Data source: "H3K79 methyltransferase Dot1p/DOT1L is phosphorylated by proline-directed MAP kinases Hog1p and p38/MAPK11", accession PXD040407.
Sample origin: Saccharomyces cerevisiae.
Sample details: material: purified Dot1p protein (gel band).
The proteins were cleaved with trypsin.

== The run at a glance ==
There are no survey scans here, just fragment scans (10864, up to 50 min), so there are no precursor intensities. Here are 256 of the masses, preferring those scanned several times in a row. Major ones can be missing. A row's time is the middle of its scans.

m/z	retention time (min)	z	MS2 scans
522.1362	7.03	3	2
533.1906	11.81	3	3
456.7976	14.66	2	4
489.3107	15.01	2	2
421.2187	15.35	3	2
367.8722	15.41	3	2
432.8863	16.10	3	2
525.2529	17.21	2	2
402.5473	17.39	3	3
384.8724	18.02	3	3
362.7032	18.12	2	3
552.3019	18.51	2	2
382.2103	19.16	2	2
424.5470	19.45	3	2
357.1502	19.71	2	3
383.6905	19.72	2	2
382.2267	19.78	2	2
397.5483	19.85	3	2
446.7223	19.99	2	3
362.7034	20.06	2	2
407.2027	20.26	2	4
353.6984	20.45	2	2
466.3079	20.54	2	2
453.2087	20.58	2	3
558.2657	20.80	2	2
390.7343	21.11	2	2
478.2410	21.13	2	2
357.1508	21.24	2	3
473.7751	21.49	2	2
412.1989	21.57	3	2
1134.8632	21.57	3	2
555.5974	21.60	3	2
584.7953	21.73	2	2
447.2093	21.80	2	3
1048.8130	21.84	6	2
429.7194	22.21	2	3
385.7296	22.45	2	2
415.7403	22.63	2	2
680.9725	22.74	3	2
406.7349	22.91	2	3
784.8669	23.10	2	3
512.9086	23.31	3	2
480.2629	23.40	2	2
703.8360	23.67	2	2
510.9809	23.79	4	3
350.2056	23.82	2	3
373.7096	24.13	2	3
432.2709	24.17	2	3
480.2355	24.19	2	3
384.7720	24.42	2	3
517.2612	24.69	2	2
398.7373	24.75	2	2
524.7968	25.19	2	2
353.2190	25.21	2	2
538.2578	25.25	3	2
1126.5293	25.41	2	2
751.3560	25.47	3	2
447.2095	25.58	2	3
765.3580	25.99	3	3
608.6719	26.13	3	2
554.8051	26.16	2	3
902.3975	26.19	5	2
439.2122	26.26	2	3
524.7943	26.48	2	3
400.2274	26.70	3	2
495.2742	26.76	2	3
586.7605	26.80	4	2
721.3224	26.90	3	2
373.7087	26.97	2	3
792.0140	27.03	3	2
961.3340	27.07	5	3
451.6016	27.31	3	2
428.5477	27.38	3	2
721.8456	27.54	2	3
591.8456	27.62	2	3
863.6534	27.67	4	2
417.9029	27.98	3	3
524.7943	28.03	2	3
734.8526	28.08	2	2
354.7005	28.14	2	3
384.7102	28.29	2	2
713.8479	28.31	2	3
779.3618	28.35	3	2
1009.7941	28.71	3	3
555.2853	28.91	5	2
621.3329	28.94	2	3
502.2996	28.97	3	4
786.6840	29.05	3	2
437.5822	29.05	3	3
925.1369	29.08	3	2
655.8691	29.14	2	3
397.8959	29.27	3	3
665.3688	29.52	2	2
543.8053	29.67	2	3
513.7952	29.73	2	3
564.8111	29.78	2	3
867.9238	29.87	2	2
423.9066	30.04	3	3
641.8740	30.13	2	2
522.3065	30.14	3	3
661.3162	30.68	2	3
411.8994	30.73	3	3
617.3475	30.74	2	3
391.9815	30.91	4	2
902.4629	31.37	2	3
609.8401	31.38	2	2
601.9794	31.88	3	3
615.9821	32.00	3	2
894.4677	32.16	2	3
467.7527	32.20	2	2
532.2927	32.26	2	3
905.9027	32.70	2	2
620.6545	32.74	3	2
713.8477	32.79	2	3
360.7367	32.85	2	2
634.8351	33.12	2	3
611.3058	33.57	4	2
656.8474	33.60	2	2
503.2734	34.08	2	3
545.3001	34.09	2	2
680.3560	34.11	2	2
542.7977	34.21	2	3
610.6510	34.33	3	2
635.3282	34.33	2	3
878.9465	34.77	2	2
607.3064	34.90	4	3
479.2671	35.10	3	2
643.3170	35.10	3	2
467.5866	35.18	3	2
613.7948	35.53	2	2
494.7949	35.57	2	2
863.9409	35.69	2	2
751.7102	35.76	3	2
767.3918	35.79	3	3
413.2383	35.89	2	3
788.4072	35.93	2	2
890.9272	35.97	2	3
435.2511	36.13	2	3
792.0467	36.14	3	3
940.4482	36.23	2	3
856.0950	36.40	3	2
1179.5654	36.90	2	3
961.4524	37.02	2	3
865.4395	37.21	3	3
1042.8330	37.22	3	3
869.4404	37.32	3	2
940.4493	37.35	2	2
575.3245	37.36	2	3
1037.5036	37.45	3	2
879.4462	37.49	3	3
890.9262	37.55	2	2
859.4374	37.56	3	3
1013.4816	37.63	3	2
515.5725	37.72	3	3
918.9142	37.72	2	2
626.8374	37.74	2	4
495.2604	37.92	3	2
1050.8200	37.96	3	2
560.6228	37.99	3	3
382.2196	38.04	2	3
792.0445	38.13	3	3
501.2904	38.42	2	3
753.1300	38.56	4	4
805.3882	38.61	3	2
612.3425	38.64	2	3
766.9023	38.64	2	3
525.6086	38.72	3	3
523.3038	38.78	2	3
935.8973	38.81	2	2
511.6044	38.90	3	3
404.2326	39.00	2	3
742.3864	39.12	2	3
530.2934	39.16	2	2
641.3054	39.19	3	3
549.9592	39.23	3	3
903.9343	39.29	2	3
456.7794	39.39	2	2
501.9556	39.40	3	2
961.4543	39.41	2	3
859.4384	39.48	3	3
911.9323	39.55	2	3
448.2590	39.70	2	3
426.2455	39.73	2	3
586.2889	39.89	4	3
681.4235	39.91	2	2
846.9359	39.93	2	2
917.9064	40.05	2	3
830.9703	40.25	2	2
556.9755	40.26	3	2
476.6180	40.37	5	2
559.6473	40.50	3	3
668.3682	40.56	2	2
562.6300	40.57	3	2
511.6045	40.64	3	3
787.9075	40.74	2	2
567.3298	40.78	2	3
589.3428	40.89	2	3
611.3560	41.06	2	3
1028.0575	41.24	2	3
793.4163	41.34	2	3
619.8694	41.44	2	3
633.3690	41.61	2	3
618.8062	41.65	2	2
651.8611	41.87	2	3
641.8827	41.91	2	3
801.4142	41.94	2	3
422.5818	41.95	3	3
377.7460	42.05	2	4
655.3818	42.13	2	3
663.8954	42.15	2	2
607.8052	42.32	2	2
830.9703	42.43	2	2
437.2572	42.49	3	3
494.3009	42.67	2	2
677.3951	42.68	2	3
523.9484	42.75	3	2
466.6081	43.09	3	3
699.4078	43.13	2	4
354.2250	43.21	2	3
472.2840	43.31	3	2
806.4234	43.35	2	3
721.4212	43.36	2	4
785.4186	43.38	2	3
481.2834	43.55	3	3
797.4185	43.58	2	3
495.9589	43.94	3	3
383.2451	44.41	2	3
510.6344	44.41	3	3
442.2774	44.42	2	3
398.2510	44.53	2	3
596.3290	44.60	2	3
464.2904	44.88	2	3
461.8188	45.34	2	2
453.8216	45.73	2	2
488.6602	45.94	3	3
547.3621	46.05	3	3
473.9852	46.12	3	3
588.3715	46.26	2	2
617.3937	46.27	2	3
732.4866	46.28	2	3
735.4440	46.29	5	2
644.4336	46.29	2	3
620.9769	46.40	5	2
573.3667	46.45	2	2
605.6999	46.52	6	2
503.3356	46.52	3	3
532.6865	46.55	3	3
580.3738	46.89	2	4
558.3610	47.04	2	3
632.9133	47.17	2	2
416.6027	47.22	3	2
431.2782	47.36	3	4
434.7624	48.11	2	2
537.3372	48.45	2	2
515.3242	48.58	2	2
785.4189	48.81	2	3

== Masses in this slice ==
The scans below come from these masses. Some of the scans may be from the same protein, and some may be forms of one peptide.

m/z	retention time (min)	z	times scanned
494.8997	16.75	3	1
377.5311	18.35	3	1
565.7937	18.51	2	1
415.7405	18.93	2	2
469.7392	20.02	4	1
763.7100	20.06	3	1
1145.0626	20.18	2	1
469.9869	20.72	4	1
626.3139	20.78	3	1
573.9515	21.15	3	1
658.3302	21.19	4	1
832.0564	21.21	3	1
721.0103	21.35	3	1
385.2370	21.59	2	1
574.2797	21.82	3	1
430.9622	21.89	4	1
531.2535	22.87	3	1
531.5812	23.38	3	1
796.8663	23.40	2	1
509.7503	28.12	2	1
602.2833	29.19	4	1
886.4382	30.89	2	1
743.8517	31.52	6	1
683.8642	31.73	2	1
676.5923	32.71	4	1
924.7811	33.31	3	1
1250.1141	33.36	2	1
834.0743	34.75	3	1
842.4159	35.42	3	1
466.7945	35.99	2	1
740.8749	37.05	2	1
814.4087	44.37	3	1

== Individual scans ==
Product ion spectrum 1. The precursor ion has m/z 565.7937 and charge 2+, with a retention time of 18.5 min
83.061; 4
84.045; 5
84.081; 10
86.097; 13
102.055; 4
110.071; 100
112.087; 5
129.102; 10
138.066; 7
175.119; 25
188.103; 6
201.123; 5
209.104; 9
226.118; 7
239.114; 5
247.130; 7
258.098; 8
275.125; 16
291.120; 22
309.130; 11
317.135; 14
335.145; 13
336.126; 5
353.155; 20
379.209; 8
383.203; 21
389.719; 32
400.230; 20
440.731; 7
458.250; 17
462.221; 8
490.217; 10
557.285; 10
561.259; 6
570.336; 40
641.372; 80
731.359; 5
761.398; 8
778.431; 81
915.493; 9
Peptide matches:
1. NTHHAGLPQR - firm
From: Serine/threonine-protein kinase PTK2/STK2 (PTK2, P47116)
Annotated peaks: 84.045 is imm(Q-NH3) | 86.097 is imm(L/I) | 110.071 is imm(H) | 112.087 is imm(R-NH3) | 175.119 is y_1 | 188.103 is a_2 | 209.104 is int HA | 226.118 is int PQ | 239.114 is int TH | 247.130 is int HH-CO | 275.125 is int HH | 335.145 is b_3-H2O | 336.126 is b_3-NH3 | 353.155 is b_3 | 379.209 is int HAGL | 383.203 is y_3-NH3 | 389.719 is y_7^2+ | 400.230 is y_3 | 458.250 is y_8^2+ | 462.221 is a_4 | 490.217 is b_4 | 557.285 is parent-NH3^2+ | 570.336 is y_5 | 641.372 is y_6 | 731.359 is b_7 | 761.398 is y_7-NH3 | 778.431 is y_7 | 915.493 is y_8

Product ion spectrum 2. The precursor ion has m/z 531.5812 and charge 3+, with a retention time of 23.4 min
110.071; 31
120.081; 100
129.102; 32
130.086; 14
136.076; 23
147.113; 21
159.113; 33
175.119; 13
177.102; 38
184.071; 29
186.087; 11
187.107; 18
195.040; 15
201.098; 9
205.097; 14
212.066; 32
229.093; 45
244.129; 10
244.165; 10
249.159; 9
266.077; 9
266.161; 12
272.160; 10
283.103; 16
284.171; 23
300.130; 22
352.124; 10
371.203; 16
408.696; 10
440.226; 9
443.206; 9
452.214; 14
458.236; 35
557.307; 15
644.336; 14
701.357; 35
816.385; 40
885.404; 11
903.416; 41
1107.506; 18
Peptide matches:
1. NNASVGFSN[Deamidated]GSVSSHK - firm
From: Serine/threonine-protein kinase PTK2/STK2 (PTK2, P47116)
Annotated peaks: 110.071 is imm(H) | 120.081 is imm(F) | 129.102 is y_1-H2O | 130.086 is y_1-NH3 | 147.113 is y_1 | 159.113 is int SV-CO | 177.102 is y_3-H2O^2+ | 186.087 is int NA | 187.107 is int SV | 201.098 is a_2 | 205.097 is int GF | 212.066 is b_2-NH3 | 229.093 is b_2 | 244.129 is int SVG | 266.161 is y_2-H2O | 283.103 is b_3-NH3 | 284.171 is y_2 | 300.130 is b_3 | 371.203 is y_3 | 408.696 is y_8^2+ | 440.226 is y_4-H2O | 443.206 is y_9-H2O^2+ | 452.214 is y_9^2+ | 458.236 is y_4 | 557.307 is y_5 | 644.336 is y_6 | 701.357 is y_7 | 816.385 is y_8 | 885.404 is y_9-H2O | 903.416 is y_9 | 1107.506 is y_11

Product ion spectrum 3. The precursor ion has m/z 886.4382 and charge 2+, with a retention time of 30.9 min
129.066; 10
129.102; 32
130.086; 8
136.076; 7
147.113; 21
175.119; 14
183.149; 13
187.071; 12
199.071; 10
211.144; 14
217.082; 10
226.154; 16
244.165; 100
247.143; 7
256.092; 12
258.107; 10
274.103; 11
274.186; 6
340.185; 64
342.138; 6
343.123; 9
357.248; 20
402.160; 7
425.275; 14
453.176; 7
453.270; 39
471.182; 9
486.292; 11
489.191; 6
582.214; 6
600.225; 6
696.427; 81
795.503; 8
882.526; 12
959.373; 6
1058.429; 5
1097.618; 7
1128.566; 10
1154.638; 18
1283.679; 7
Peptide matches:
1. AGESGSEGSQSVPIEIPK - firm
From: Galactose transporter (GAL2, P13181)
Annotated peaks: 129.066 is b_2 | 129.102 is y_1-H2O | 130.086 is y_1-NH3 | 147.113 is y_1 | 183.149 is int PI-CO | 187.071 is int GE | 199.071 is int ES-H2O | 211.144 is int PI | 217.082 is int ES | 226.154 is y_2-H2O | 244.165 is y_2 | 256.092 is int GES-H2O | 258.107 is b_3 | 274.103 is int GES | 340.185 is int PIE | 357.248 is y_3 | 402.160 is b_5 | 453.270 is int PIEI | 471.182 is b_6-H2O | 486.292 is y_4 | 489.191 is b_6 | 600.225 is b_7-H2O | 696.427 is y_6 | 795.503 is y_7 | 882.526 is y_8 | 959.373 is b_11-H2O | 1058.429 is b_12-H2O | 1097.618 is y_10 | 1154.638 is y_11 | 1283.679 is y_12

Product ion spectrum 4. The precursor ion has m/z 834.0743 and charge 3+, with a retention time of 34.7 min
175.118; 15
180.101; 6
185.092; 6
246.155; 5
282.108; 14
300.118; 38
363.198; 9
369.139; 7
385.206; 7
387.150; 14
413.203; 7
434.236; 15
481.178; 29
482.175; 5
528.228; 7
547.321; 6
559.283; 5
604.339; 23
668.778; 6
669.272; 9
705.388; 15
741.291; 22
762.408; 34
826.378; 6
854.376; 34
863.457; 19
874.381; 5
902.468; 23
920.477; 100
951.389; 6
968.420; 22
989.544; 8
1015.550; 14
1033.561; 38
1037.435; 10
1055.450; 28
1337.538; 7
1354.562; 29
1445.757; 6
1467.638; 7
Peptide matches:
1. HN[Deamidated]NNPYLNSPSDILGTGTGIASTR - speculative
2. HNNN[Deamidated]PYLNSPSDILGTGTGIASTR - speculative
3. HNN[Deamidated]NPYLNSPSDILGTGTGIASTR - speculative
From: Serine/threonine-protein kinase PTK2/STK2 (PTK2, P47116)
Annotated peaks (best match): 175.118 is y_1 | 185.092 is int SP | 282.108 is int PSD-H2O | 300.118 is int PSD | 363.198 is y_3 | 387.150 is int SPSD | 413.203 is int PSDI | 434.236 is y_4 | 481.178 is b_4 | 528.228 is b_9^2+ | 547.321 is y_5 | 604.339 is y_6 | 668.778 is b_12-H2O^2+ | 669.272 is b_12-NH3^2+ | 705.388 is y_7 | 741.291 is b_6 | 762.408 is y_8 | 826.378 is a_7 | 854.376 is b_7 | 863.457 is y_9 | 902.468 is y_10-H2O | 920.477 is y_10 | 951.389 is b_8-NH3 | 968.420 is b_8 | 1015.550 is y_11-H2O | 1033.561 is y_11 | 1037.435 is b_9-H2O | 1055.450 is b_9 | 1337.538 is b_12-NH3 | 1354.562 is b_12 | 1445.757 is y_15 | 1467.638 is b_13

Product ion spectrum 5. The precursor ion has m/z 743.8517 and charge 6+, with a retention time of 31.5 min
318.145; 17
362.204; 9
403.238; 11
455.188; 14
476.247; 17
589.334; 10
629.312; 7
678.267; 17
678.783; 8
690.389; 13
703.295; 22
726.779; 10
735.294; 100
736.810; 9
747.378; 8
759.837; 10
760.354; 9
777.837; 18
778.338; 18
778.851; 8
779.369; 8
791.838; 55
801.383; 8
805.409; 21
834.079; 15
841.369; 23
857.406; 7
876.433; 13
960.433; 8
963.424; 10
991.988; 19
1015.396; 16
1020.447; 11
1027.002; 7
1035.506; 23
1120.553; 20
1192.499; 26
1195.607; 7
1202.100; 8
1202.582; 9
Peptide matches:
1. SNSM[Oxidation]ASHHFPNENIVYNPYGISPNHARPDTAFADTLNTNK - good
From: Serine/threonine-protein kinase PTK2/STK2 (PTK2, P47116)
Annotated peaks: 318.145 is int PYG | 362.204 is y_3 | 455.188 is int PNEN | 476.247 is y_4 | 589.334 is y_5 | 629.312 is y_17^3+ | 678.267 is b_12^2+ | 690.389 is y_6 | 726.779 is b_13-NH3^2+ | 735.294 is b_13^2+ | 747.378 is y_21^3+ | 791.838 is b_14^2+ | 805.409 is y_7 | 834.079 is y_23^3+ | 841.369 is b_15^2+ | 876.433 is y_8 | 991.988 is y_18^2+ | 1015.396 is b_9 | 1027.002 is y_19-NH3^2+ | 1035.506 is y_19^2+ | 1120.553 is y_21^2+ | 1195.607 is y_11 | 1202.100 is y_22^2+

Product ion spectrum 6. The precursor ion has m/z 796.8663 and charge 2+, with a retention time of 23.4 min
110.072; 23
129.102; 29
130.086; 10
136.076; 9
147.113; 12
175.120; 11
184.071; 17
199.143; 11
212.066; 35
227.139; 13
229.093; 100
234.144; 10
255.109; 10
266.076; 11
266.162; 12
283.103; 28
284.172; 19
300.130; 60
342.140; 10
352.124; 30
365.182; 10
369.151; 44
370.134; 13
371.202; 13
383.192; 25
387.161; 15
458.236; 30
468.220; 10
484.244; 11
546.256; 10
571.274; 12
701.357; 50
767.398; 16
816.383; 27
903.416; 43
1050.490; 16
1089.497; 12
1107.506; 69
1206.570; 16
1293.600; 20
Same neutral mass as scan 2, in a different charge state and at about the same time. Shared peaks include scan 2's y_1, y_2, y_3, y_4, y_7, y_8, y_9 and y_11.
Peptide matches:
1. NNASVGFSN[Deamidated]GSVSSHK - firm
From: Serine/threonine-protein kinase PTK2/STK2 (PTK2, P47116)
Annotated peaks: 110.072 is imm(H) | 129.102 is y_1-H2O | 130.086 is y_1-NH3 | 147.113 is y_1 | 212.066 is b_2-NH3 | 229.093 is b_2 | 266.162 is y_2-H2O | 283.103 is b_3-NH3 | 284.172 is y_2 | 300.130 is b_3 | 369.151 is b_4-H2O | 370.134 is b_4-NH3 | 371.202 is y_3 | 387.161 is b_4 | 458.236 is y_4 | 468.220 is b_5-H2O | 701.357 is y_7 | 816.383 is y_8 | 903.416 is y_9 | 1050.490 is y_10 | 1089.497 is y_11-H2O | 1107.506 is y_11 | 1206.570 is y_12 | 1293.600 is y_13

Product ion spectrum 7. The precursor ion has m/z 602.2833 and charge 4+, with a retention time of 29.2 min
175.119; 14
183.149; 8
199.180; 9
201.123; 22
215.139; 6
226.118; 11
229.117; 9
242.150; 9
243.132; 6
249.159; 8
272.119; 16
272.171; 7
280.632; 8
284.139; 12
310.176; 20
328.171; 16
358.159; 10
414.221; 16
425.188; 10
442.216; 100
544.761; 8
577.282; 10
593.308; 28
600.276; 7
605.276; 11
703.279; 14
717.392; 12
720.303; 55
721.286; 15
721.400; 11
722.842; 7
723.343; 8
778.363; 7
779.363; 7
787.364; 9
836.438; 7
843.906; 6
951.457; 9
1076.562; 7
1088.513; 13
Peptide matches:
1. RGNNYDLEDLQHDDKPWYK - firm
From: Galactose transporter (GAL2, P13181)
Annotated peaks: 201.123 is int DL-CO | 215.139 is int LE-CO | 229.117 is int DL | 242.150 is int LQ | 243.132 is int LE | 284.139 is int PW | 310.176 is y_2 | 328.171 is b_3 | 358.159 is int DLE | 414.221 is a_4 | 425.188 is b_4-NH3 | 442.216 is b_4 | 544.761 is y_8^2+ | 577.282 is a_5 | 593.308 is y_4 | 600.276 is y_9-NH3^2+ | 605.276 is b_5 | 703.279 is b_6-NH3 | 720.303 is b_6 | 721.400 is y_5 | 722.842 is y_11^2+ | 723.343 is y_11^2+ isotope | 778.363 is y_12-H2O^2+ | 787.364 is y_12^2+ | 836.438 is y_6 | 843.906 is y_13^2+ | 951.457 is y_7 | 1088.513 is y_8

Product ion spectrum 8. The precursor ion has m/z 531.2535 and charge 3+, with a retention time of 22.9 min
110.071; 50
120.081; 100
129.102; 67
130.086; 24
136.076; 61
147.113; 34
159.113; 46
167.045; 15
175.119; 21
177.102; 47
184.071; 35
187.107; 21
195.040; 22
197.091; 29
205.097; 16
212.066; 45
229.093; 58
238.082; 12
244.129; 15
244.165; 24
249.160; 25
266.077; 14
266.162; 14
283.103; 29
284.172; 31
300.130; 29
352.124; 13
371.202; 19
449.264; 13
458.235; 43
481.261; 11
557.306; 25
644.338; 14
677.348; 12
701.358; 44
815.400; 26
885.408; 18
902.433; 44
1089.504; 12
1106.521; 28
Relative to scan 6, this peptide measures about 0.98 Da lighter. Recurring here: that scan's b_2, b_3, y_1, y_2, y_3, y_4 and y_7. Shifted by that mass: scan 6's y_8 to 815.400, y_9 to 902.433, y_11 to 1106.521.
Peptide matches:
1. NNASVGFSNGSVSSHK - firm
From: Serine/threonine-protein kinase PTK2/STK2 (PTK2, P47116)
Annotated peaks: 110.071 is imm(H) | 120.081 is imm(F) | 129.102 is y_1-H2O | 130.086 is y_1-NH3 | 147.113 is y_1 | 159.113 is int SV-CO | 177.102 is y_3-H2O^2+ | 187.107 is int SV | 205.097 is int GF | 212.066 is b_2-NH3 | 229.093 is b_2 | 244.129 is int SVG | 266.162 is y_2-H2O | 283.103 is b_3-NH3 | 284.172 is y_2 | 300.130 is b_3 | 371.202 is y_3 | 458.235 is y_4 | 557.306 is y_5 | 644.338 is y_6 | 701.358 is y_7 | 815.400 is y_8 | 885.408 is y_9-NH3 | 902.433 is y_9 | 1089.504 is y_11-NH3 | 1106.521 is y_11

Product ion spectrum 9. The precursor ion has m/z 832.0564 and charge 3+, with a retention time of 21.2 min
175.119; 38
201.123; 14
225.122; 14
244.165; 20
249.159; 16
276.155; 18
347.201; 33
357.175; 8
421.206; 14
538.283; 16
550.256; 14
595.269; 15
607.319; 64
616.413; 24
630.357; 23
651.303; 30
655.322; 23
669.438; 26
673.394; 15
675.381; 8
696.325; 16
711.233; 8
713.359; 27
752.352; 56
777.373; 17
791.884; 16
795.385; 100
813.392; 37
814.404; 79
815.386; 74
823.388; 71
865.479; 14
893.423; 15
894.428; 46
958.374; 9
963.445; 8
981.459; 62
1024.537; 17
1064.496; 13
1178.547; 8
Peptide matches:
1. KANPSTNPTLNNNM[Oxidation]SAATTNSSSR - good
From: Heme-responsive zinc finger transcription factor HAP1 (HAP1, P0CE41)
Annotated peaks: 175.119 is y_1 | 550.256 is y_5 | 651.303 is y_6 | 696.325 is b_7-NH3 | 713.359 is b_7 | 752.352 is y_7 | 823.388 is y_8 | 894.428 is y_9 | 963.445 is y_10-H2O | 981.459 is y_10 | 1024.537 is b_10 | 1064.496 is b_21-H2O^2+

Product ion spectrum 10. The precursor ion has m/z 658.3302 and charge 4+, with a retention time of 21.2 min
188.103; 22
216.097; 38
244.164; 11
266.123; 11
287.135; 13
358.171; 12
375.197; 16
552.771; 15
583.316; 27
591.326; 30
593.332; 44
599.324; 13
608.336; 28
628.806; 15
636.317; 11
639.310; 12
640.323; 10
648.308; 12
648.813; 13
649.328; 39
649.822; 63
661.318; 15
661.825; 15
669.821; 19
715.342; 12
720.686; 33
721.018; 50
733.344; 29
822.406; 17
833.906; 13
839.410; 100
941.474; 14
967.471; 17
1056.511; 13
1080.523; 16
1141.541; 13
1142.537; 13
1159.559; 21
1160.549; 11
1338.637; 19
Peptide matches:
1. NTAALPASTHNTIPHHQPQSGSHAR - good
From: Heme-responsive zinc finger transcription factor HAP1 (HAP1, P0CE41)
Annotated peaks: 188.103 is a_2 | 216.097 is b_2 | 266.123 is int HQ | 287.135 is b_3 | 358.171 is b_4 | 552.771 is y_10^2+ | 661.318 is y_12-NH3^2+ | 661.825 is y_12-NH3^2+ isotope | 669.821 is y_12^2+ | 720.686 is y_20^3+ | 721.018 is b_21^3+ | 833.906 is y_15^2+ | 839.410 is y_8 | 967.471 is y_9 | 1080.523 is y_20^2+ | 1338.637 is y_12

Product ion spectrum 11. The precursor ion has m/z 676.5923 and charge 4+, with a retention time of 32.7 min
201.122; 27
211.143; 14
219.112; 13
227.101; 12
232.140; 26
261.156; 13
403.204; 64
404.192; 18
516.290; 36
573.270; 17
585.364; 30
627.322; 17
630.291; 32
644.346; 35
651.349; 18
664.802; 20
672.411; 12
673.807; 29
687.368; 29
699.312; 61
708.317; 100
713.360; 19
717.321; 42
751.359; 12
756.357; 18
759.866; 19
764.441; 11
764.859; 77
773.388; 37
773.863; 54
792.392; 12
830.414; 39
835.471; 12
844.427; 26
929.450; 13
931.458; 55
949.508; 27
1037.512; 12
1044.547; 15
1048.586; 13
Peptide matches:
1. RLFNSSSHTDNSSLLLSAEQLGNGR - firm
From: Serine/threonine-protein kinase PTK2/STK2 (PTK2, P47116)
Annotated peaks: 201.122 is int SL | 232.140 is y_2 | 403.204 is y_4 | 516.290 is y_5 | 573.270 is b_10^2+ | 627.322 is y_6-NH3 | 630.291 is b_11^2+ | 644.346 is y_6 | 664.802 is b_12-H2O^2+ | 673.807 is b_12^2+ | 708.317 is b_13-H2O^2+ | 717.321 is b_13^2+ | 756.357 is y_7-NH3 | 764.859 is b_14-H2O^2+ | 773.388 is y_7 | 773.863 is b_14^2+ | 792.392 is b_7 | 830.414 is b_15^2+ | 844.427 is y_8 | 929.450 is b_8 | 931.458 is y_9 | 1044.547 is y_10

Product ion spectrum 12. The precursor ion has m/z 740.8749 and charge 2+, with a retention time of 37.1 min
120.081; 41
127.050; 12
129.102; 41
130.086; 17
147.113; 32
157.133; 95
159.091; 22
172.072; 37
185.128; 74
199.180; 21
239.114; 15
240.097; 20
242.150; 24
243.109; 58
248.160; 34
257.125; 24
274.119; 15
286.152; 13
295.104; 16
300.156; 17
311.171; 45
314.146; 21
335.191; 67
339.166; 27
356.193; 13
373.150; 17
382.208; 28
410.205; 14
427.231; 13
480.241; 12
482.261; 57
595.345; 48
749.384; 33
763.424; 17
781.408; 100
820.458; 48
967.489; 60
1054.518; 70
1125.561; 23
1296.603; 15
Peptide matches:
1. LAGNASWGELFSTK - good
2. LAGNASWGEIFSTK - speculative
From: Galactose transporter (GAL2, P13181) (or a close relative)
Annotated peaks (best match): 120.081 is imm(F) | 129.102 is y_1-H2O | 130.086 is y_1-NH3 | 147.113 is y_1 | 157.133 is a_2 | 159.091 is imm(W) | 172.072 is int GN | 185.128 is b_2 | 242.150 is b_3 | 243.109 is int AGN | 248.160 is y_2 | 274.119 is int SW | 300.156 is int GEL | 314.146 is int AGNA | 335.191 is y_3 | 339.166 is b_4-NH3 | 356.193 is b_4 | 373.150 is int WGE | 410.205 is b_5-NH3 | 427.231 is b_5 | 482.261 is y_4 | 595.345 is y_5 | 781.408 is y_7 | 967.489 is y_8 | 1054.518 is y_9 | 1125.561 is y_10

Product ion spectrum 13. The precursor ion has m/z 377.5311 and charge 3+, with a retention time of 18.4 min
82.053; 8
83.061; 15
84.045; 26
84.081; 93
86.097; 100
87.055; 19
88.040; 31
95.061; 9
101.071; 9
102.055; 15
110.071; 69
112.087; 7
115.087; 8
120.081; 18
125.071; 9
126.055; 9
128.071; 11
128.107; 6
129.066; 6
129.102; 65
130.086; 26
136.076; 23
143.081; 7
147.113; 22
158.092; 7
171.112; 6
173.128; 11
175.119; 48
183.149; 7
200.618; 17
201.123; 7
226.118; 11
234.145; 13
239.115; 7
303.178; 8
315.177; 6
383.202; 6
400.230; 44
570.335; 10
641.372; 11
The same neutral mass as scan 1, at another charge and at about the same time. Recurring here: scan 1's y_1, y_3, y_5 and y_6.
Peptide matches:
1. NTHHAGLPQR - firm
From: Serine/threonine-protein kinase PTK2/STK2 (PTK2, P47116)
Annotated peaks: 84.045 is imm(Q-NH3) | 86.097 is imm(L/I) | 87.055 is a_1 | 101.071 is imm(Q) | 110.071 is imm(H) | 112.087 is imm(R-NH3) | 129.066 is int AG | 158.092 is y_1-NH3 | 171.112 is int GL | 175.119 is y_1 | 200.618 is y_3^2+ | 226.118 is int PQ | 239.115 is int TH | 303.178 is y_2 | 383.202 is y_3-NH3 | 400.230 is y_3 | 570.335 is y_5 | 641.372 is y_6

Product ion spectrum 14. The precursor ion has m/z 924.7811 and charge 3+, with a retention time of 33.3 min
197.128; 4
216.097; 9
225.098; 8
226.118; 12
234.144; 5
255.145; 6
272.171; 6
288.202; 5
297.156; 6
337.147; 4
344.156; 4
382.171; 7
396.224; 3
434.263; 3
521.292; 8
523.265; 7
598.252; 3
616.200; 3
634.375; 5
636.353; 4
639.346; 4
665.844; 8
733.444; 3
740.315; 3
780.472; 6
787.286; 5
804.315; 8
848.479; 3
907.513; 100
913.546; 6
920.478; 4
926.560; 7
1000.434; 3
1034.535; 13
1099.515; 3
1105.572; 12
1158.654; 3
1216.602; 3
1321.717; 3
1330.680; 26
Peptide matches:
1. AVEENNM[Oxidation]PVVSQQPQAGEDVISSLSK - good
From: Galactose transporter (GAL2, P13181)
Annotated peaks: 234.144 is y_2 | 297.156 is int PQA | 344.156 is int SQQ | 434.263 is y_4 | 521.292 is y_5 | 634.375 is y_6 | 639.346 is int PVVSQQ | 665.844 is y_13^2+ | 733.444 is y_7 | 740.315 is b_7-CH4SO | 787.286 is b_7-NH3 | 804.315 is b_7 | 848.479 is y_8 | 1000.434 is b_9 | 1034.535 is y_10 | 1099.515 is b_10 | 1105.572 is y_11 | 1216.602 is y_12-NH3 | 1330.680 is y_13

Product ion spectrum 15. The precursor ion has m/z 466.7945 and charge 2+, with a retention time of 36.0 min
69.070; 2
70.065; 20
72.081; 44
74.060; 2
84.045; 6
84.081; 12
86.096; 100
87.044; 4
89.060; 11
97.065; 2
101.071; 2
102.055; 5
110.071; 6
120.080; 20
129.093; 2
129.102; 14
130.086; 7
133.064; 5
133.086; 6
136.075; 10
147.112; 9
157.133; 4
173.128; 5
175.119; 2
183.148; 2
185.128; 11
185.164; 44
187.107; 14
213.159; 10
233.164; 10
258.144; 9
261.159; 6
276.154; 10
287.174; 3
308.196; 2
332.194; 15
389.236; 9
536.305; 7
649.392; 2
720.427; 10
Peptide matches:
1. VIALFIEK - firm
From: Heme-responsive zinc finger transcription factor HAP1 (HAP1, P0CE41)
Annotated peaks: 72.081 is imm(V) | 84.045 is imm(E-H2O) | 84.081 is imm(K-NH3) | 86.096 is imm(L/I) | 102.055 is imm(E) | 120.080 is imm(F) | 129.102 is y_1-H2O | 130.086 is y_1-NH3 | 147.112 is y_1 | 157.133 is int IA-CO | 185.128 is int IA | 185.164 is a_2 | 213.159 is b_2 | 233.164 is int LF-CO | 258.144 is y_2-H2O | 261.159 is int LF | 276.154 is y_2 | 332.194 is int ALF | 389.236 is y_3 | 536.305 is y_4 | 649.392 is y_5 | 720.427 is y_6

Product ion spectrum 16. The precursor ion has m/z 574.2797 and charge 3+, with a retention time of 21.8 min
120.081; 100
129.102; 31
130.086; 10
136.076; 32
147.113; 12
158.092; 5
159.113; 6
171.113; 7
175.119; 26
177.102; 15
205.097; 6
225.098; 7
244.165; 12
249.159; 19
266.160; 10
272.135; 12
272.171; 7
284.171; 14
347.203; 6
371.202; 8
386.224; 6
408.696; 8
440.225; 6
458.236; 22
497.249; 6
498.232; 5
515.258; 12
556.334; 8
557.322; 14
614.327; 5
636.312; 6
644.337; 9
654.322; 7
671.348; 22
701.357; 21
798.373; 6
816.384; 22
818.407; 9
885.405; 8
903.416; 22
Against scan 2, the neutral mass is about 128.10 Da heavier. Shared peaks include scan 2's y_2, y_3, y_4, y_6, y_7, y_8, y_8^2+ and y_9.
Peptide matches:
1. KNNASVGFSN[Deamidated]GSVSSHK - firm
From: Serine/threonine-protein kinase PTK2/STK2 (PTK2, P47116)
Annotated peaks: 120.081 is imm(F) | 129.102 is y_1-H2O | 130.086 is y_1-NH3 | 147.113 is y_1 | 177.102 is y_3-H2O^2+ | 205.097 is int GF | 225.098 is int SH | 266.160 is y_2-H2O | 284.171 is y_2 | 371.202 is y_3 | 408.696 is y_8^2+ | 440.225 is y_4-H2O | 458.236 is y_4 | 497.249 is b_5-H2O | 498.232 is b_5-NH3 | 515.258 is b_5 | 614.327 is b_6 | 644.337 is y_6 | 654.322 is b_7-NH3 | 671.348 is b_7 | 701.357 is y_7 | 798.373 is y_8-H2O | 816.384 is y_8 | 885.405 is y_9-H2O | 903.416 is y_9

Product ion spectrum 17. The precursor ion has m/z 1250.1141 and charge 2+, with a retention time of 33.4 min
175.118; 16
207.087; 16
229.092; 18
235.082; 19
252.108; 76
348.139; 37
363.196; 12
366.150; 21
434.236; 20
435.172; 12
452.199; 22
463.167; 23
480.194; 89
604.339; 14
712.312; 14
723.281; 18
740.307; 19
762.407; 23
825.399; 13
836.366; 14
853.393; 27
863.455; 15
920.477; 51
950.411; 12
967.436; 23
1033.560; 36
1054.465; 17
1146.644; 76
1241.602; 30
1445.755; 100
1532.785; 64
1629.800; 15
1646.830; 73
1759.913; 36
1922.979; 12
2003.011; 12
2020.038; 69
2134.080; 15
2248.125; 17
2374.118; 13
Peptide matches:
1. HNNNPYLNSPSDILGTGTGIASTR - good
From: Serine/threonine-protein kinase PTK2/STK2 (PTK2, P47116)
Annotated peaks: 175.118 is y_1 | 229.092 is int NN | 235.082 is b_2-NH3 | 252.108 is b_2 | 348.139 is b_3-H2O | 363.196 is y_3 | 366.150 is b_3 | 434.236 is y_4 | 452.199 is a_4 | 463.167 is b_4-NH3 | 480.194 is b_4 | 604.339 is y_6 | 712.312 is a_6 | 723.281 is b_6-NH3 | 740.307 is b_6 | 762.407 is y_8 | 825.399 is a_7 | 836.366 is b_7-NH3 | 853.393 is b_7 | 863.455 is y_9 | 920.477 is y_10 | 950.411 is b_8-NH3 | 967.436 is b_8 | 1033.560 is y_11 | 1054.465 is b_9 | 1146.644 is y_12 | 1241.602 is parent-NH3^2+ | 1445.755 is y_15 | 1532.785 is y_16 | 1629.800 is y_17-NH3 | 1646.830 is y_17 | 1759.913 is y_18 | 1922.979 is y_19 | 2003.011 is y_20-NH3 | 2020.038 is y_20 | 2134.080 is y_21 | 2248.125 is y_22

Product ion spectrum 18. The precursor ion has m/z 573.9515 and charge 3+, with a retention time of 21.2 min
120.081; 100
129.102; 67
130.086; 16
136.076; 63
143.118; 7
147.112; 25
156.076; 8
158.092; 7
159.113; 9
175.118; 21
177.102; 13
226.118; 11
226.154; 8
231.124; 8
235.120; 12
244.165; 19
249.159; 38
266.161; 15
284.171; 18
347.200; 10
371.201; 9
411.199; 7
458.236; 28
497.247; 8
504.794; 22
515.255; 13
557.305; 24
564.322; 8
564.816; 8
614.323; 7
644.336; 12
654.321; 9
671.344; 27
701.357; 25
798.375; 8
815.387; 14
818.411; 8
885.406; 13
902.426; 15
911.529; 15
Relative to scan 16, the neutral mass is about 0.98 Da lighter. The peaks in common include scan 16's b_6, b_7, y_1, y_2, y_3, y_4, y_6 and y_7. Shifted by that mass: that scan's y_8 to 815.387, y_9 to 902.426.
Peptide matches:
1. KNNASVGFSNGSVSSHK - firm
From: Serine/threonine-protein kinase PTK2/STK2 (PTK2, P47116)
Annotated peaks: 120.081 is imm(F) | 129.102 is y_1-H2O | 130.086 is y_1-NH3 | 147.112 is y_1 | 177.102 is y_3-H2O^2+ | 226.118 is b_2-NH3 | 266.161 is y_2-H2O | 284.171 is y_2 | 371.201 is y_3 | 411.199 is b_4-NH3 | 458.236 is y_4 | 497.247 is b_5-H2O | 515.255 is b_5 | 557.305 is y_5 | 614.323 is b_6 | 644.336 is y_6 | 654.321 is b_7-NH3 | 671.344 is b_7 | 701.357 is y_7 | 798.375 is y_8-NH3 | 815.387 is y_8 | 818.411 is b_8 | 885.406 is y_9-NH3 | 902.426 is y_9

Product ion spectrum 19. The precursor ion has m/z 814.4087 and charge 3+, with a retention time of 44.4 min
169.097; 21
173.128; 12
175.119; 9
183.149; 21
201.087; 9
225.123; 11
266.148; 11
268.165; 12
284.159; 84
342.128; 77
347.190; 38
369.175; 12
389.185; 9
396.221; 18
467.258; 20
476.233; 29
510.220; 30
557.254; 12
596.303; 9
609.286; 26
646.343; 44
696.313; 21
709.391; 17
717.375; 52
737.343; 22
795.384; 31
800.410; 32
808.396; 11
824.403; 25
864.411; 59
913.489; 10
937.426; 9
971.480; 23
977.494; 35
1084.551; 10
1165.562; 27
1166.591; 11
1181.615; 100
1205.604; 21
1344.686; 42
Peptide matches:
1. VSPEDPAVQAELDLIM[Oxidation]AGIEAEK - good
From: Galactose transporter (GAL2, P13181)
Annotated peaks: 169.097 is b_2-H2O | 201.087 is int AE | 266.148 is b_3-H2O | 268.165 is int PAV | 284.159 is b_3 | 342.128 is int PED | 347.190 is y_3 | 389.185 is int IM[Oxidation]AG | 396.221 is int PAVQ | 467.258 is int PAVQA | 476.233 is y_4 | 510.220 is b_5-H2O | 596.303 is int PAVQAE | 609.286 is int PEDPAV | 646.343 is y_6 | 696.313 is b_7 | 717.375 is y_7 | 795.384 is b_8 | 800.410 is y_8-CH4SO | 808.396 is parent-H2O^3+ | 864.411 is y_8 | 977.494 is y_9 | 1205.604 is y_11

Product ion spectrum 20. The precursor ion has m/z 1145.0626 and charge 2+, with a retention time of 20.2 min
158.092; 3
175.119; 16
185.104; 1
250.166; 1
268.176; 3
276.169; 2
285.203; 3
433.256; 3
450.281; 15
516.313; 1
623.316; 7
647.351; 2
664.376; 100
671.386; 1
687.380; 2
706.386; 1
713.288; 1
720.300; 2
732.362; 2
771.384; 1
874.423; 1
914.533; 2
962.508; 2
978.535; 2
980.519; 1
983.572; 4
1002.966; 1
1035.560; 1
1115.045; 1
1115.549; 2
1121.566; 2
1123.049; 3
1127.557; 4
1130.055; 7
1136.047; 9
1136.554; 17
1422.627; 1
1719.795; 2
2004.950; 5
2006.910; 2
Peptide matches:
1. KRPTSPSISGSGSGGNSPSSSAGAR - tentative
From: Serine/threonine-protein kinase PTK2/STK2 (PTK2, P47116), if the peptide is right
Annotated peaks: 158.092 is y_1-NH3 | 175.119 is y_1 | 268.176 is b_2-NH3 | 285.203 is b_2 | 732.362 is y_8 | 1002.966 is y_23^2+ | 1136.047 is parent-H2O^2+ | 1136.554 is parent-NH3^2+ | 1422.627 is y_17 | 1719.795 is y_20 | 2004.950 is y_23

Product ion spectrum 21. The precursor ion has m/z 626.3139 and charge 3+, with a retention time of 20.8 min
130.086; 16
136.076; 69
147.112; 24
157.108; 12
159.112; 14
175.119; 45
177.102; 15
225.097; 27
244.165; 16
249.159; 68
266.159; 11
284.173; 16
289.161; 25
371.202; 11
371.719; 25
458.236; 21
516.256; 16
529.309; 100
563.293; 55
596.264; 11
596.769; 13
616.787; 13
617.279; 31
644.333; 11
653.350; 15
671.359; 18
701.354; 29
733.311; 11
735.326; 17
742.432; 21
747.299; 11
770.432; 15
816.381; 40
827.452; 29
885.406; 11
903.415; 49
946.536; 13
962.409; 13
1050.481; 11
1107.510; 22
Against scan 16, this peptide measures about 156.10 Da heavier. The peaks in common include that scan's y_1, y_2, y_3, y_4, y_6, y_7, y_8 and y_9. Shifted by that mass: that scan's b_5 to 671.359 (b_6 here), b_6 to 770.432 (b_7 here), b_7 to 827.452 (b_8 here).
Peptide matches:
1. RKNNASVGFSN[Deamidated]GSVSSHK - firm
From: Serine/threonine-protein kinase PTK2/STK2 (PTK2, P47116)
Annotated peaks: 130.086 is y_1-NH3 | 147.112 is y_1 | 177.102 is y_3-H2O^2+ | 266.159 is y_2-H2O | 284.173 is y_2 | 371.202 is y_3 | 458.236 is y_4 | 644.333 is y_6 | 653.350 is b_6-H2O | 671.359 is b_6 | 701.354 is y_7 | 742.432 is a_7 | 770.432 is b_7 | 816.381 is y_8 | 827.452 is b_8 | 885.406 is y_9-H2O | 903.415 is y_9 | 1050.481 is y_10 | 1107.510 is y_11

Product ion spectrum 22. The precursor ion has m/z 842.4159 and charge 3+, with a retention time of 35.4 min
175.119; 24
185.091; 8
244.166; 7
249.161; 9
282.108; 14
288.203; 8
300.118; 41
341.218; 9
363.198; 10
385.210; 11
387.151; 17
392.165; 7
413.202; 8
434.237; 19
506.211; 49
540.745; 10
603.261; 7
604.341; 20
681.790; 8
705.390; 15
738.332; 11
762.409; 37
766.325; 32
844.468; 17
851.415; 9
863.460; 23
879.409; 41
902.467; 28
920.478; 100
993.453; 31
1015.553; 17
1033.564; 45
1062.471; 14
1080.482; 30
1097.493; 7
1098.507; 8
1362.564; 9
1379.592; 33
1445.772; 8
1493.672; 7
Against scan 17, the neutral mass is about 26.01 Da heavier. Shared peaks include scan 17's y_1, y_3, y_4, y_6, y_8, y_9, y_10 and y_11. Moved by the same mass: scan 17's b_3 to 392.165, b_4 to 506.211, b_6 to 766.325, b_7 to 879.409, b_8 to 993.453.
Peptide matches:
1. [Delta:H(2)C(2)]-HNNNPYLNSPSDILGTGTGIASTR - good
From: Serine/threonine-protein kinase PTK2/STK2 (PTK2, P47116)
Annotated peaks: 175.119 is y_1 | 185.091 is int SP | 282.108 is int PSD-H2O | 300.118 is int PSD | 363.198 is y_3 | 387.151 is int SPSD | 392.165 is b_3 | 413.202 is int PSDI | 434.237 is y_4 | 506.211 is b_4 | 540.745 is b_9^2+ | 603.261 is b_5 | 604.341 is y_6 | 681.790 is b_12-NH3^2+ | 705.390 is y_7 | 738.332 is b_13-NH3^2+ | 762.409 is y_8 | 766.325 is b_6 | 851.415 is a_7 | 863.460 is y_9 | 879.409 is b_7 | 902.467 is y_10-H2O | 920.478 is y_10 | 993.453 is b_8 | 1015.553 is y_11-H2O | 1033.564 is y_11 | 1062.471 is b_9-H2O | 1080.482 is b_9 | 1362.564 is b_12-NH3 | 1379.592 is b_12

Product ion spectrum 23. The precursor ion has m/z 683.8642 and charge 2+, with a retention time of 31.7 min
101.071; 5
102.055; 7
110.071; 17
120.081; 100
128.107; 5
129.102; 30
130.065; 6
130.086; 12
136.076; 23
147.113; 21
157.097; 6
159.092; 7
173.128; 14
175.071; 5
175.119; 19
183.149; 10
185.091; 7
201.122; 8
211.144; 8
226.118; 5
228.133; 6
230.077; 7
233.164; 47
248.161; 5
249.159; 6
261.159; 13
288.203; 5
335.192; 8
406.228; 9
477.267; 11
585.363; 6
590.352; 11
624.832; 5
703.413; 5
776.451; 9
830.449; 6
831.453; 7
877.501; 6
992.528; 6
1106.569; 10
Peptide matches:
1. FLNDTSVLAASTK - firm
From: SEH-associated protein 4 (SEA4, P38164)
Annotated peaks: 120.081 is imm(F) | 129.102 is y_1-H2O | 130.086 is y_1-NH3 | 147.113 is y_1 | 228.133 is int LN | 230.077 is int ND | 233.164 is a_2 | 248.161 is y_2 | 261.159 is b_2 | 335.192 is y_3 | 406.228 is y_4 | 477.267 is y_5 | 590.352 is y_6 | 776.451 is y_8 | 877.501 is y_9 | 992.528 is y_10 | 1106.569 is y_11

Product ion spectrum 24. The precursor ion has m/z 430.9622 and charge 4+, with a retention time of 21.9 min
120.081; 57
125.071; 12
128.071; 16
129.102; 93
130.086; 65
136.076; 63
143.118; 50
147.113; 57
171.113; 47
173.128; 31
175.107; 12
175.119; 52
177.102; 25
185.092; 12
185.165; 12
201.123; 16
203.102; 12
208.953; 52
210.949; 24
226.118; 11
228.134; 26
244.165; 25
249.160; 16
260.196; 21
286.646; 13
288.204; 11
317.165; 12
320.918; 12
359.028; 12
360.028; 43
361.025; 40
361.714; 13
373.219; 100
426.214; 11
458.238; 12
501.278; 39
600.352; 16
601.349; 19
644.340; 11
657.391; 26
Peptide matches:
1. KNNASVGFSN[Deamidated]GSVSSHK - speculative
2. KNN[Deamidated]ASVGFSNGSVSSHK - speculative
3. KN[Deamidated]NASVGFSNGSVSSHK - speculative
From: Serine/threonine-protein kinase PTK2/STK2 (PTK2, P47116), if the peptide is right
Annotated peaks (best match): 120.081 is imm(F) | 129.102 is y_1-H2O | 130.086 is y_1-NH3 | 147.113 is y_1 | 177.102 is y_3-H2O^2+ | 226.118 is b_2-NH3 | 458.238 is y_4 | 644.340 is y_6

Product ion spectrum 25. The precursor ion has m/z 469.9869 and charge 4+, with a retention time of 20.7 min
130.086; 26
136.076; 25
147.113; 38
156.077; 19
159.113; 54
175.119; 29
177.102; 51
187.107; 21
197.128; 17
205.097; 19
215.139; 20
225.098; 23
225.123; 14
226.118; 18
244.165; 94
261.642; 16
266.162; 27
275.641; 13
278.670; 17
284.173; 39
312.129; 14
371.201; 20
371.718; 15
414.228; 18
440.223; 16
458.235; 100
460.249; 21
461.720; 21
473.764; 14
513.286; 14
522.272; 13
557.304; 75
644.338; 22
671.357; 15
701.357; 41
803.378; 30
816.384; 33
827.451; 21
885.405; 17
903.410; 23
The same neutral mass as scan 21, at another charge and at about the same time. Shared peaks include that scan's y_1, y_2, y_3, y_4, y_6, y_7, y_8 and y_9.
Peptide matches:
1. RKNNASVGFSN[Deamidated]GSVSSHK - firm
From: Serine/threonine-protein kinase PTK2/STK2 (PTK2, P47116)
Annotated peaks: 130.086 is y_1-NH3 | 147.113 is y_1 | 159.113 is int SV-CO | 177.102 is y_3-H2O^2+ | 187.107 is int SV | 205.097 is int GF | 225.098 is int SH | 266.162 is y_2-H2O | 284.173 is y_2 | 312.129 is int SSH | 371.201 is y_3 | 414.228 is b_8^2+ | 440.223 is y_4-H2O | 458.235 is y_4 | 513.286 is b_4 | 522.272 is b_10-H2O^2+ | 557.304 is y_5 | 644.338 is y_6 | 671.357 is b_6 | 701.357 is y_7 | 816.384 is y_8 | 827.451 is b_8 | 885.405 is y_9-H2O | 903.410 is y_9

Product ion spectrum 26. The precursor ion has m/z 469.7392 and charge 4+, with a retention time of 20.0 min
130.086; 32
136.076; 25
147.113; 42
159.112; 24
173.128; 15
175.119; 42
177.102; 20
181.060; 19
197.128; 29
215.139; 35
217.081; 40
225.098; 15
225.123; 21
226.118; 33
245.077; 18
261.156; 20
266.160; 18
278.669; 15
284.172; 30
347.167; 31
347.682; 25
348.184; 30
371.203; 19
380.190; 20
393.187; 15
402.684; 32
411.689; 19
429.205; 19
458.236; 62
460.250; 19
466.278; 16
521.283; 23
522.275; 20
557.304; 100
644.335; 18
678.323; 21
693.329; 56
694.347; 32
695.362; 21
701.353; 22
Against scan 25, this peptide measures about 0.99 Da lighter. Recurring here: scan 25's y_1, y_2, y_3, y_4, y_5, y_6 and y_7.
Peptide matches:
1. RKNNASVGFSNGSVSSHK - good
From: Serine/threonine-protein kinase PTK2/STK2 (PTK2, P47116)
Annotated peaks: 130.086 is y_1-NH3 | 147.113 is y_1 | 177.102 is y_3-H2O^2+ | 266.160 is y_2-H2O | 284.172 is y_2 | 371.203 is y_3 | 458.236 is y_4 | 522.275 is b_10-H2O^2+ | 557.304 is y_5 | 644.335 is y_6 | 701.353 is y_7

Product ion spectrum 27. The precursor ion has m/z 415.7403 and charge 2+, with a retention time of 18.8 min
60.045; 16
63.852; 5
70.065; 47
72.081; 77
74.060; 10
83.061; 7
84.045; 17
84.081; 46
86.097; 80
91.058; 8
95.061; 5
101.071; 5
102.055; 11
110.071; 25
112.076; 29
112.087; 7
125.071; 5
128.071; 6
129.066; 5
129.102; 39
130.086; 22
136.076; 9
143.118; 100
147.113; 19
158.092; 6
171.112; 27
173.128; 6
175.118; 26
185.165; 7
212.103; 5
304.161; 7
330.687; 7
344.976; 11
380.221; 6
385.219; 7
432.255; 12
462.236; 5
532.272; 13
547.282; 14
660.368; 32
Peptide matches:
1. AVLDREK - good
From: Serine/threonine-protein kinase PTK2/STK2 (PTK2, P47116)
Annotated peaks: 72.081 is imm(V) | 84.045 is imm(E-H2O) | 84.081 is imm(K-NH3) | 86.097 is imm(L/I) | 102.055 is imm(E) | 112.087 is imm(R-NH3) | 129.102 is y_1-H2O | 130.086 is y_1-NH3 | 143.118 is a_2 | 147.113 is y_1 | 171.112 is b_2 | 330.687 is y_5^2+ | 380.221 is y_6^2+ | 385.219 is int LDR | 432.255 is y_3 | 547.282 is y_4 | 660.368 is y_5

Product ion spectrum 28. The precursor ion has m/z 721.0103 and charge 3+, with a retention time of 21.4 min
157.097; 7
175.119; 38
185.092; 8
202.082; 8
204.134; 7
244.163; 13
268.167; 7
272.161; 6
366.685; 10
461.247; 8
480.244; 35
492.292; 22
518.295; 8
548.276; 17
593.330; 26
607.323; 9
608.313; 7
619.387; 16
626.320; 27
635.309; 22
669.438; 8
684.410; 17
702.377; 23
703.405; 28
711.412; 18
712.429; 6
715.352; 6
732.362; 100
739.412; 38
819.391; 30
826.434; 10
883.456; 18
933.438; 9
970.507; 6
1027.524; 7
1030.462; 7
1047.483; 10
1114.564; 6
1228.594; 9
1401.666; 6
Peptide matches:
1. RPTSPSISGSGSGGNSPSSSAGAR - firm
From: Serine/threonine-protein kinase PTK2/STK2 (PTK2, P47116)
Annotated peaks: 157.097 is int SP-CO | 175.119 is y_1 | 185.092 is int SP | 202.082 is int NS | 366.685 is y_8^2+ | 461.247 is y_5 | 548.276 is y_6 | 608.313 is b_6-H2O | 626.320 is b_6 | 635.309 is y_7 | 711.412 is a_7 | 732.362 is y_8 | 739.412 is b_7 | 819.391 is y_9 | 826.434 is b_8 | 883.456 is b_9 | 933.438 is y_10 | 970.507 is b_10 | 1027.524 is b_11 | 1030.462 is y_12-NH3 | 1047.483 is y_12 | 1114.564 is b_12 | 1228.594 is b_14

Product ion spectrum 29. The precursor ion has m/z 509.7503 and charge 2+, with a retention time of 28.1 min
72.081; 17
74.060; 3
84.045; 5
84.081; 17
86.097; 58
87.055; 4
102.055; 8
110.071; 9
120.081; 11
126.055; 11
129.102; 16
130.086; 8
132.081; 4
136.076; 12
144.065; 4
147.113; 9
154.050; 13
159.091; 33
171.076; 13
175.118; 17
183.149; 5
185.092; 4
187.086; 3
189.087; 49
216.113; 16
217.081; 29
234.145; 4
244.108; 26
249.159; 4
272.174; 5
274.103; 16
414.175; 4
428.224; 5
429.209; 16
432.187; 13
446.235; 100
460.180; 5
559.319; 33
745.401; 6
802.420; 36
Peptide matches:
1. SEGWIPSSR - firm
From: Galactose transporter (GAL2, P13181)
Annotated peaks: 84.045 is imm(E-H2O) | 86.097 is imm(L/I) | 102.055 is imm(E) | 159.091 is imm(W) | 175.118 is y_1 | 185.092 is int PS | 189.087 is a_2 | 216.113 is int GW-CO | 217.081 is b_2 | 244.108 is int GW | 274.103 is b_3 | 428.224 is y_4-H2O | 429.209 is y_4-NH3 | 432.187 is a_4 | 446.235 is y_4 | 460.180 is b_4 | 559.319 is y_5 | 745.401 is y_6 | 802.420 is y_7

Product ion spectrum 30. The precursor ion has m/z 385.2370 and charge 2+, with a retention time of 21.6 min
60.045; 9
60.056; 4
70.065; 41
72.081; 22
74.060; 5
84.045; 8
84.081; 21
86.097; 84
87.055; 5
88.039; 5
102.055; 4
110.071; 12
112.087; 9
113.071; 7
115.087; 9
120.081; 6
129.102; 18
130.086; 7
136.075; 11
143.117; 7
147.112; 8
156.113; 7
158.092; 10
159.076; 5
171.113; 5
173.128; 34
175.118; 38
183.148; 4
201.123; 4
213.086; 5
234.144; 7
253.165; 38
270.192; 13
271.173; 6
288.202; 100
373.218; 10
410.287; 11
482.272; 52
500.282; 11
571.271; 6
Peptide matches: unassigned

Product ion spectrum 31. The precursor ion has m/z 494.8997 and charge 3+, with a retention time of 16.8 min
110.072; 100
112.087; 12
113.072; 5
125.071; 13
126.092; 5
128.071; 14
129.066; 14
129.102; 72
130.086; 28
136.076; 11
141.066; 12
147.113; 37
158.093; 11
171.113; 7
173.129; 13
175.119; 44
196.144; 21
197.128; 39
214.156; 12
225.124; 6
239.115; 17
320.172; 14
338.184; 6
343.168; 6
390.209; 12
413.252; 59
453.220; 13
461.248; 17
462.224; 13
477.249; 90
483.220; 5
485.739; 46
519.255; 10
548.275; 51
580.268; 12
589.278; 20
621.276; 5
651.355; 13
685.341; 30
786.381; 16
Peptide matches:
1. QLGM[Oxidation]NHTHSAQSR - firm
From: Clustered mitochondria protein 1 (CLU1, Q03690)
Annotated peaks: 110.072 is imm(H) | 112.087 is imm(R-NH3) | 158.093 is y_1-NH3 | 175.119 is y_1 | 214.156 is a_2 | 225.124 is b_2-NH3 | 343.168 is y_6^2+ | 390.209 is y_3 | 453.220 is y_8-H2O^2+ | 461.248 is y_4 | 462.224 is y_8^2+ | 519.255 is y_9^2+ | 548.275 is y_5 | 589.278 is y_11-CH4SO^2+ | 621.276 is y_11^2+ | 685.341 is y_6 | 786.381 is y_7

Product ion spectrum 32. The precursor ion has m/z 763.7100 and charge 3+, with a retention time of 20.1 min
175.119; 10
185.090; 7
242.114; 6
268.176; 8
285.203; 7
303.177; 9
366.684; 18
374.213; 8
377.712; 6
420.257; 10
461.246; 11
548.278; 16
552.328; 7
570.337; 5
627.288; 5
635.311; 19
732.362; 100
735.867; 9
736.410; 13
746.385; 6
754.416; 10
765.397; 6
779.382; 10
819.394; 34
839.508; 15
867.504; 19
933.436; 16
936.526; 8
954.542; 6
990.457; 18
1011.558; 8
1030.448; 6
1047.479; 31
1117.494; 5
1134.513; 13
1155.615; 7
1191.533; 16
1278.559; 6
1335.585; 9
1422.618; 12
Compared with scan 28, the neutral mass is about 128.10 Da heavier. Recurring here: that scan's y_5, y_6, y_7, y_8, y_8^2+, y_9, y_10 and y_12. Moved by the same mass: that scan's b_6 to 754.416 (b_7 here), b_7 to 867.504 (b_8 here), b_8 to 954.542 (b_9 here), b_9 to 1011.558 (b_10 here), b_11 to 1155.615 (b_12 here).
Peptide matches:
1. KRPTSPSISGSGSGGNSPSSSAGAR - firm
From: Serine/threonine-protein kinase PTK2/STK2 (PTK2, P47116)
Annotated peaks: 175.119 is y_1 | 185.090 is int SP | 268.176 is b_2-NH3 | 285.203 is b_2 | 303.177 is y_3 | 366.684 is y_8^2+ | 374.213 is y_4 | 377.712 is b_7^2+ | 461.246 is y_5 | 548.278 is y_6 | 552.328 is b_5-H2O | 570.337 is b_5 | 635.311 is y_7 | 732.362 is y_8 | 735.867 is b_16^2+ | 736.410 is b_7-H2O | 754.416 is b_7 | 779.382 is b_17^2+ | 819.394 is y_9 | 839.508 is a_8 | 867.504 is b_8 | 933.436 is y_10 | 936.526 is b_9-H2O | 954.542 is b_9 | 990.457 is y_11 | 1011.558 is b_10 | 1030.448 is y_12-NH3 | 1047.479 is y_12 | 1117.494 is y_13-NH3 | 1134.513 is y_13 | 1155.615 is b_12 | 1191.533 is y_14 | 1278.559 is y_15 | 1335.585 is y_16 | 1422.618 is y_17

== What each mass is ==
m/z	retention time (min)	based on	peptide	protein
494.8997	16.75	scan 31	QLGM[Oxidation]NHTHSAQSR	CLU1
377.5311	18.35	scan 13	NTHHAGLPQR	PTK2
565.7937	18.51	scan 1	NTHHAGLPQR	PTK2
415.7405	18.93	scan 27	AVLDREK	PTK2
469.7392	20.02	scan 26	RKNNASVGFSNGSVSSHK	PTK2
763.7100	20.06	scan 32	KRPTSPSISGSGSGGNSPSSSAGAR	PTK2
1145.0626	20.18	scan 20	KRPTSPSISGSGSGGNSPSSSAGAR (uncertain)	PTK2, if the peptide is right
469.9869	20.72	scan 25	RKNNASVGFSN[Deamidated]GSVSSHK	PTK2
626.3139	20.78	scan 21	RKNNASVGFSN[Deamidated]GSVSSHK	PTK2
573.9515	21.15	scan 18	KNNASVGFSNGSVSSHK	PTK2
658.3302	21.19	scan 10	NTAALPASTHNTIPHHQPQSGSHAR	HAP1
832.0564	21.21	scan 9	KANPSTNPTLNNNM[Oxidation]SAATTNSSSR	HAP1
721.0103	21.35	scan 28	RPTSPSISGSGSGGNSPSSSAGAR	PTK2
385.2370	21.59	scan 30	unlabelled	-
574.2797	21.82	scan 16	KNNASVGFSN[Deamidated]GSVSSHK	PTK2
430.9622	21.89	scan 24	KNNASVGFSN[Deamidated]GSVSSHK (only a guess)	PTK2, if the peptide is right
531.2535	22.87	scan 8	NNASVGFSNGSVSSHK	PTK2
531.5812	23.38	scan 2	NNASVGFSN[Deamidated]GSVSSHK	PTK2
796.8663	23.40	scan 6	NNASVGFSN[Deamidated]GSVSSHK	PTK2
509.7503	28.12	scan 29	SEGWIPSSR	GAL2
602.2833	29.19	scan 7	RGNNYDLEDLQHDDKPWYK	GAL2
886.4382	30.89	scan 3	AGESGSEGSQSVPIEIPK	GAL2
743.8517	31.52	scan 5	SNSM[Oxidation]ASHHFPNENIVYNPYGISPNHARPDTAFADTLNTNK	PTK2
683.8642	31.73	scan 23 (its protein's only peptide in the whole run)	FLNDTSVLAASTK	SEA4 (rests on one peptide)
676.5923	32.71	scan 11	RLFNSSSHTDNSSLLLSAEQLGNGR	PTK2
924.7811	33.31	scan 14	AVEENNM[Oxidation]PVVSQQPQAGEDVISSLSK	GAL2
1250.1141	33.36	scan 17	HNNNPYLNSPSDILGTGTGIASTR	PTK2
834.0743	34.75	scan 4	HN[Deamidated]NNPYLNSPSDILGTGTGIASTR (site uncertain)	PTK2
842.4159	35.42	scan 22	[Delta:H(2)C(2)]-HNNNPYLNSPSDILGTGTGIASTR	PTK2
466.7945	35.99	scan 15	VIALFIEK	HAP1
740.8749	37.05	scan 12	LAGNASWGELFSTK	GAL2 (or a close relative)
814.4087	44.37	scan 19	VSPEDPAVQAELDLIM[Oxidation]AGIEAEK	GAL2

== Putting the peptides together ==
- Scans 1, 2, 4, 5, 6, 8, 11, 13, 16, 17, 18, 21, 22, 25, 26, 27, 28 and 32: 10 peptides of Serine/threonine-protein kinase PTK2/STK2 (PTK2, P47116). These scans cover residues 25-49, 53-77, 86-103, 114-137, 142-148 and 159-208 of its 818 residues. Scans 20 and 24 may belong here too.
- Scans 3, 7, 12, 14, 19 and 29: 6 peptides of Galactose transporter (GAL2, P13181). These scans cover residues 2-27, 45-62, 288-324 and 543-570 of its 574 residues. 1 of the peptides could also come from a close relative.
- Scans 9, 10 and 15: 3 peptides of Heme-responsive zinc finger transcription factor HAP1 (HAP1, P0CE41). These scans cover residues 425-449, 480-487 and 725-748 of its 1502 residues.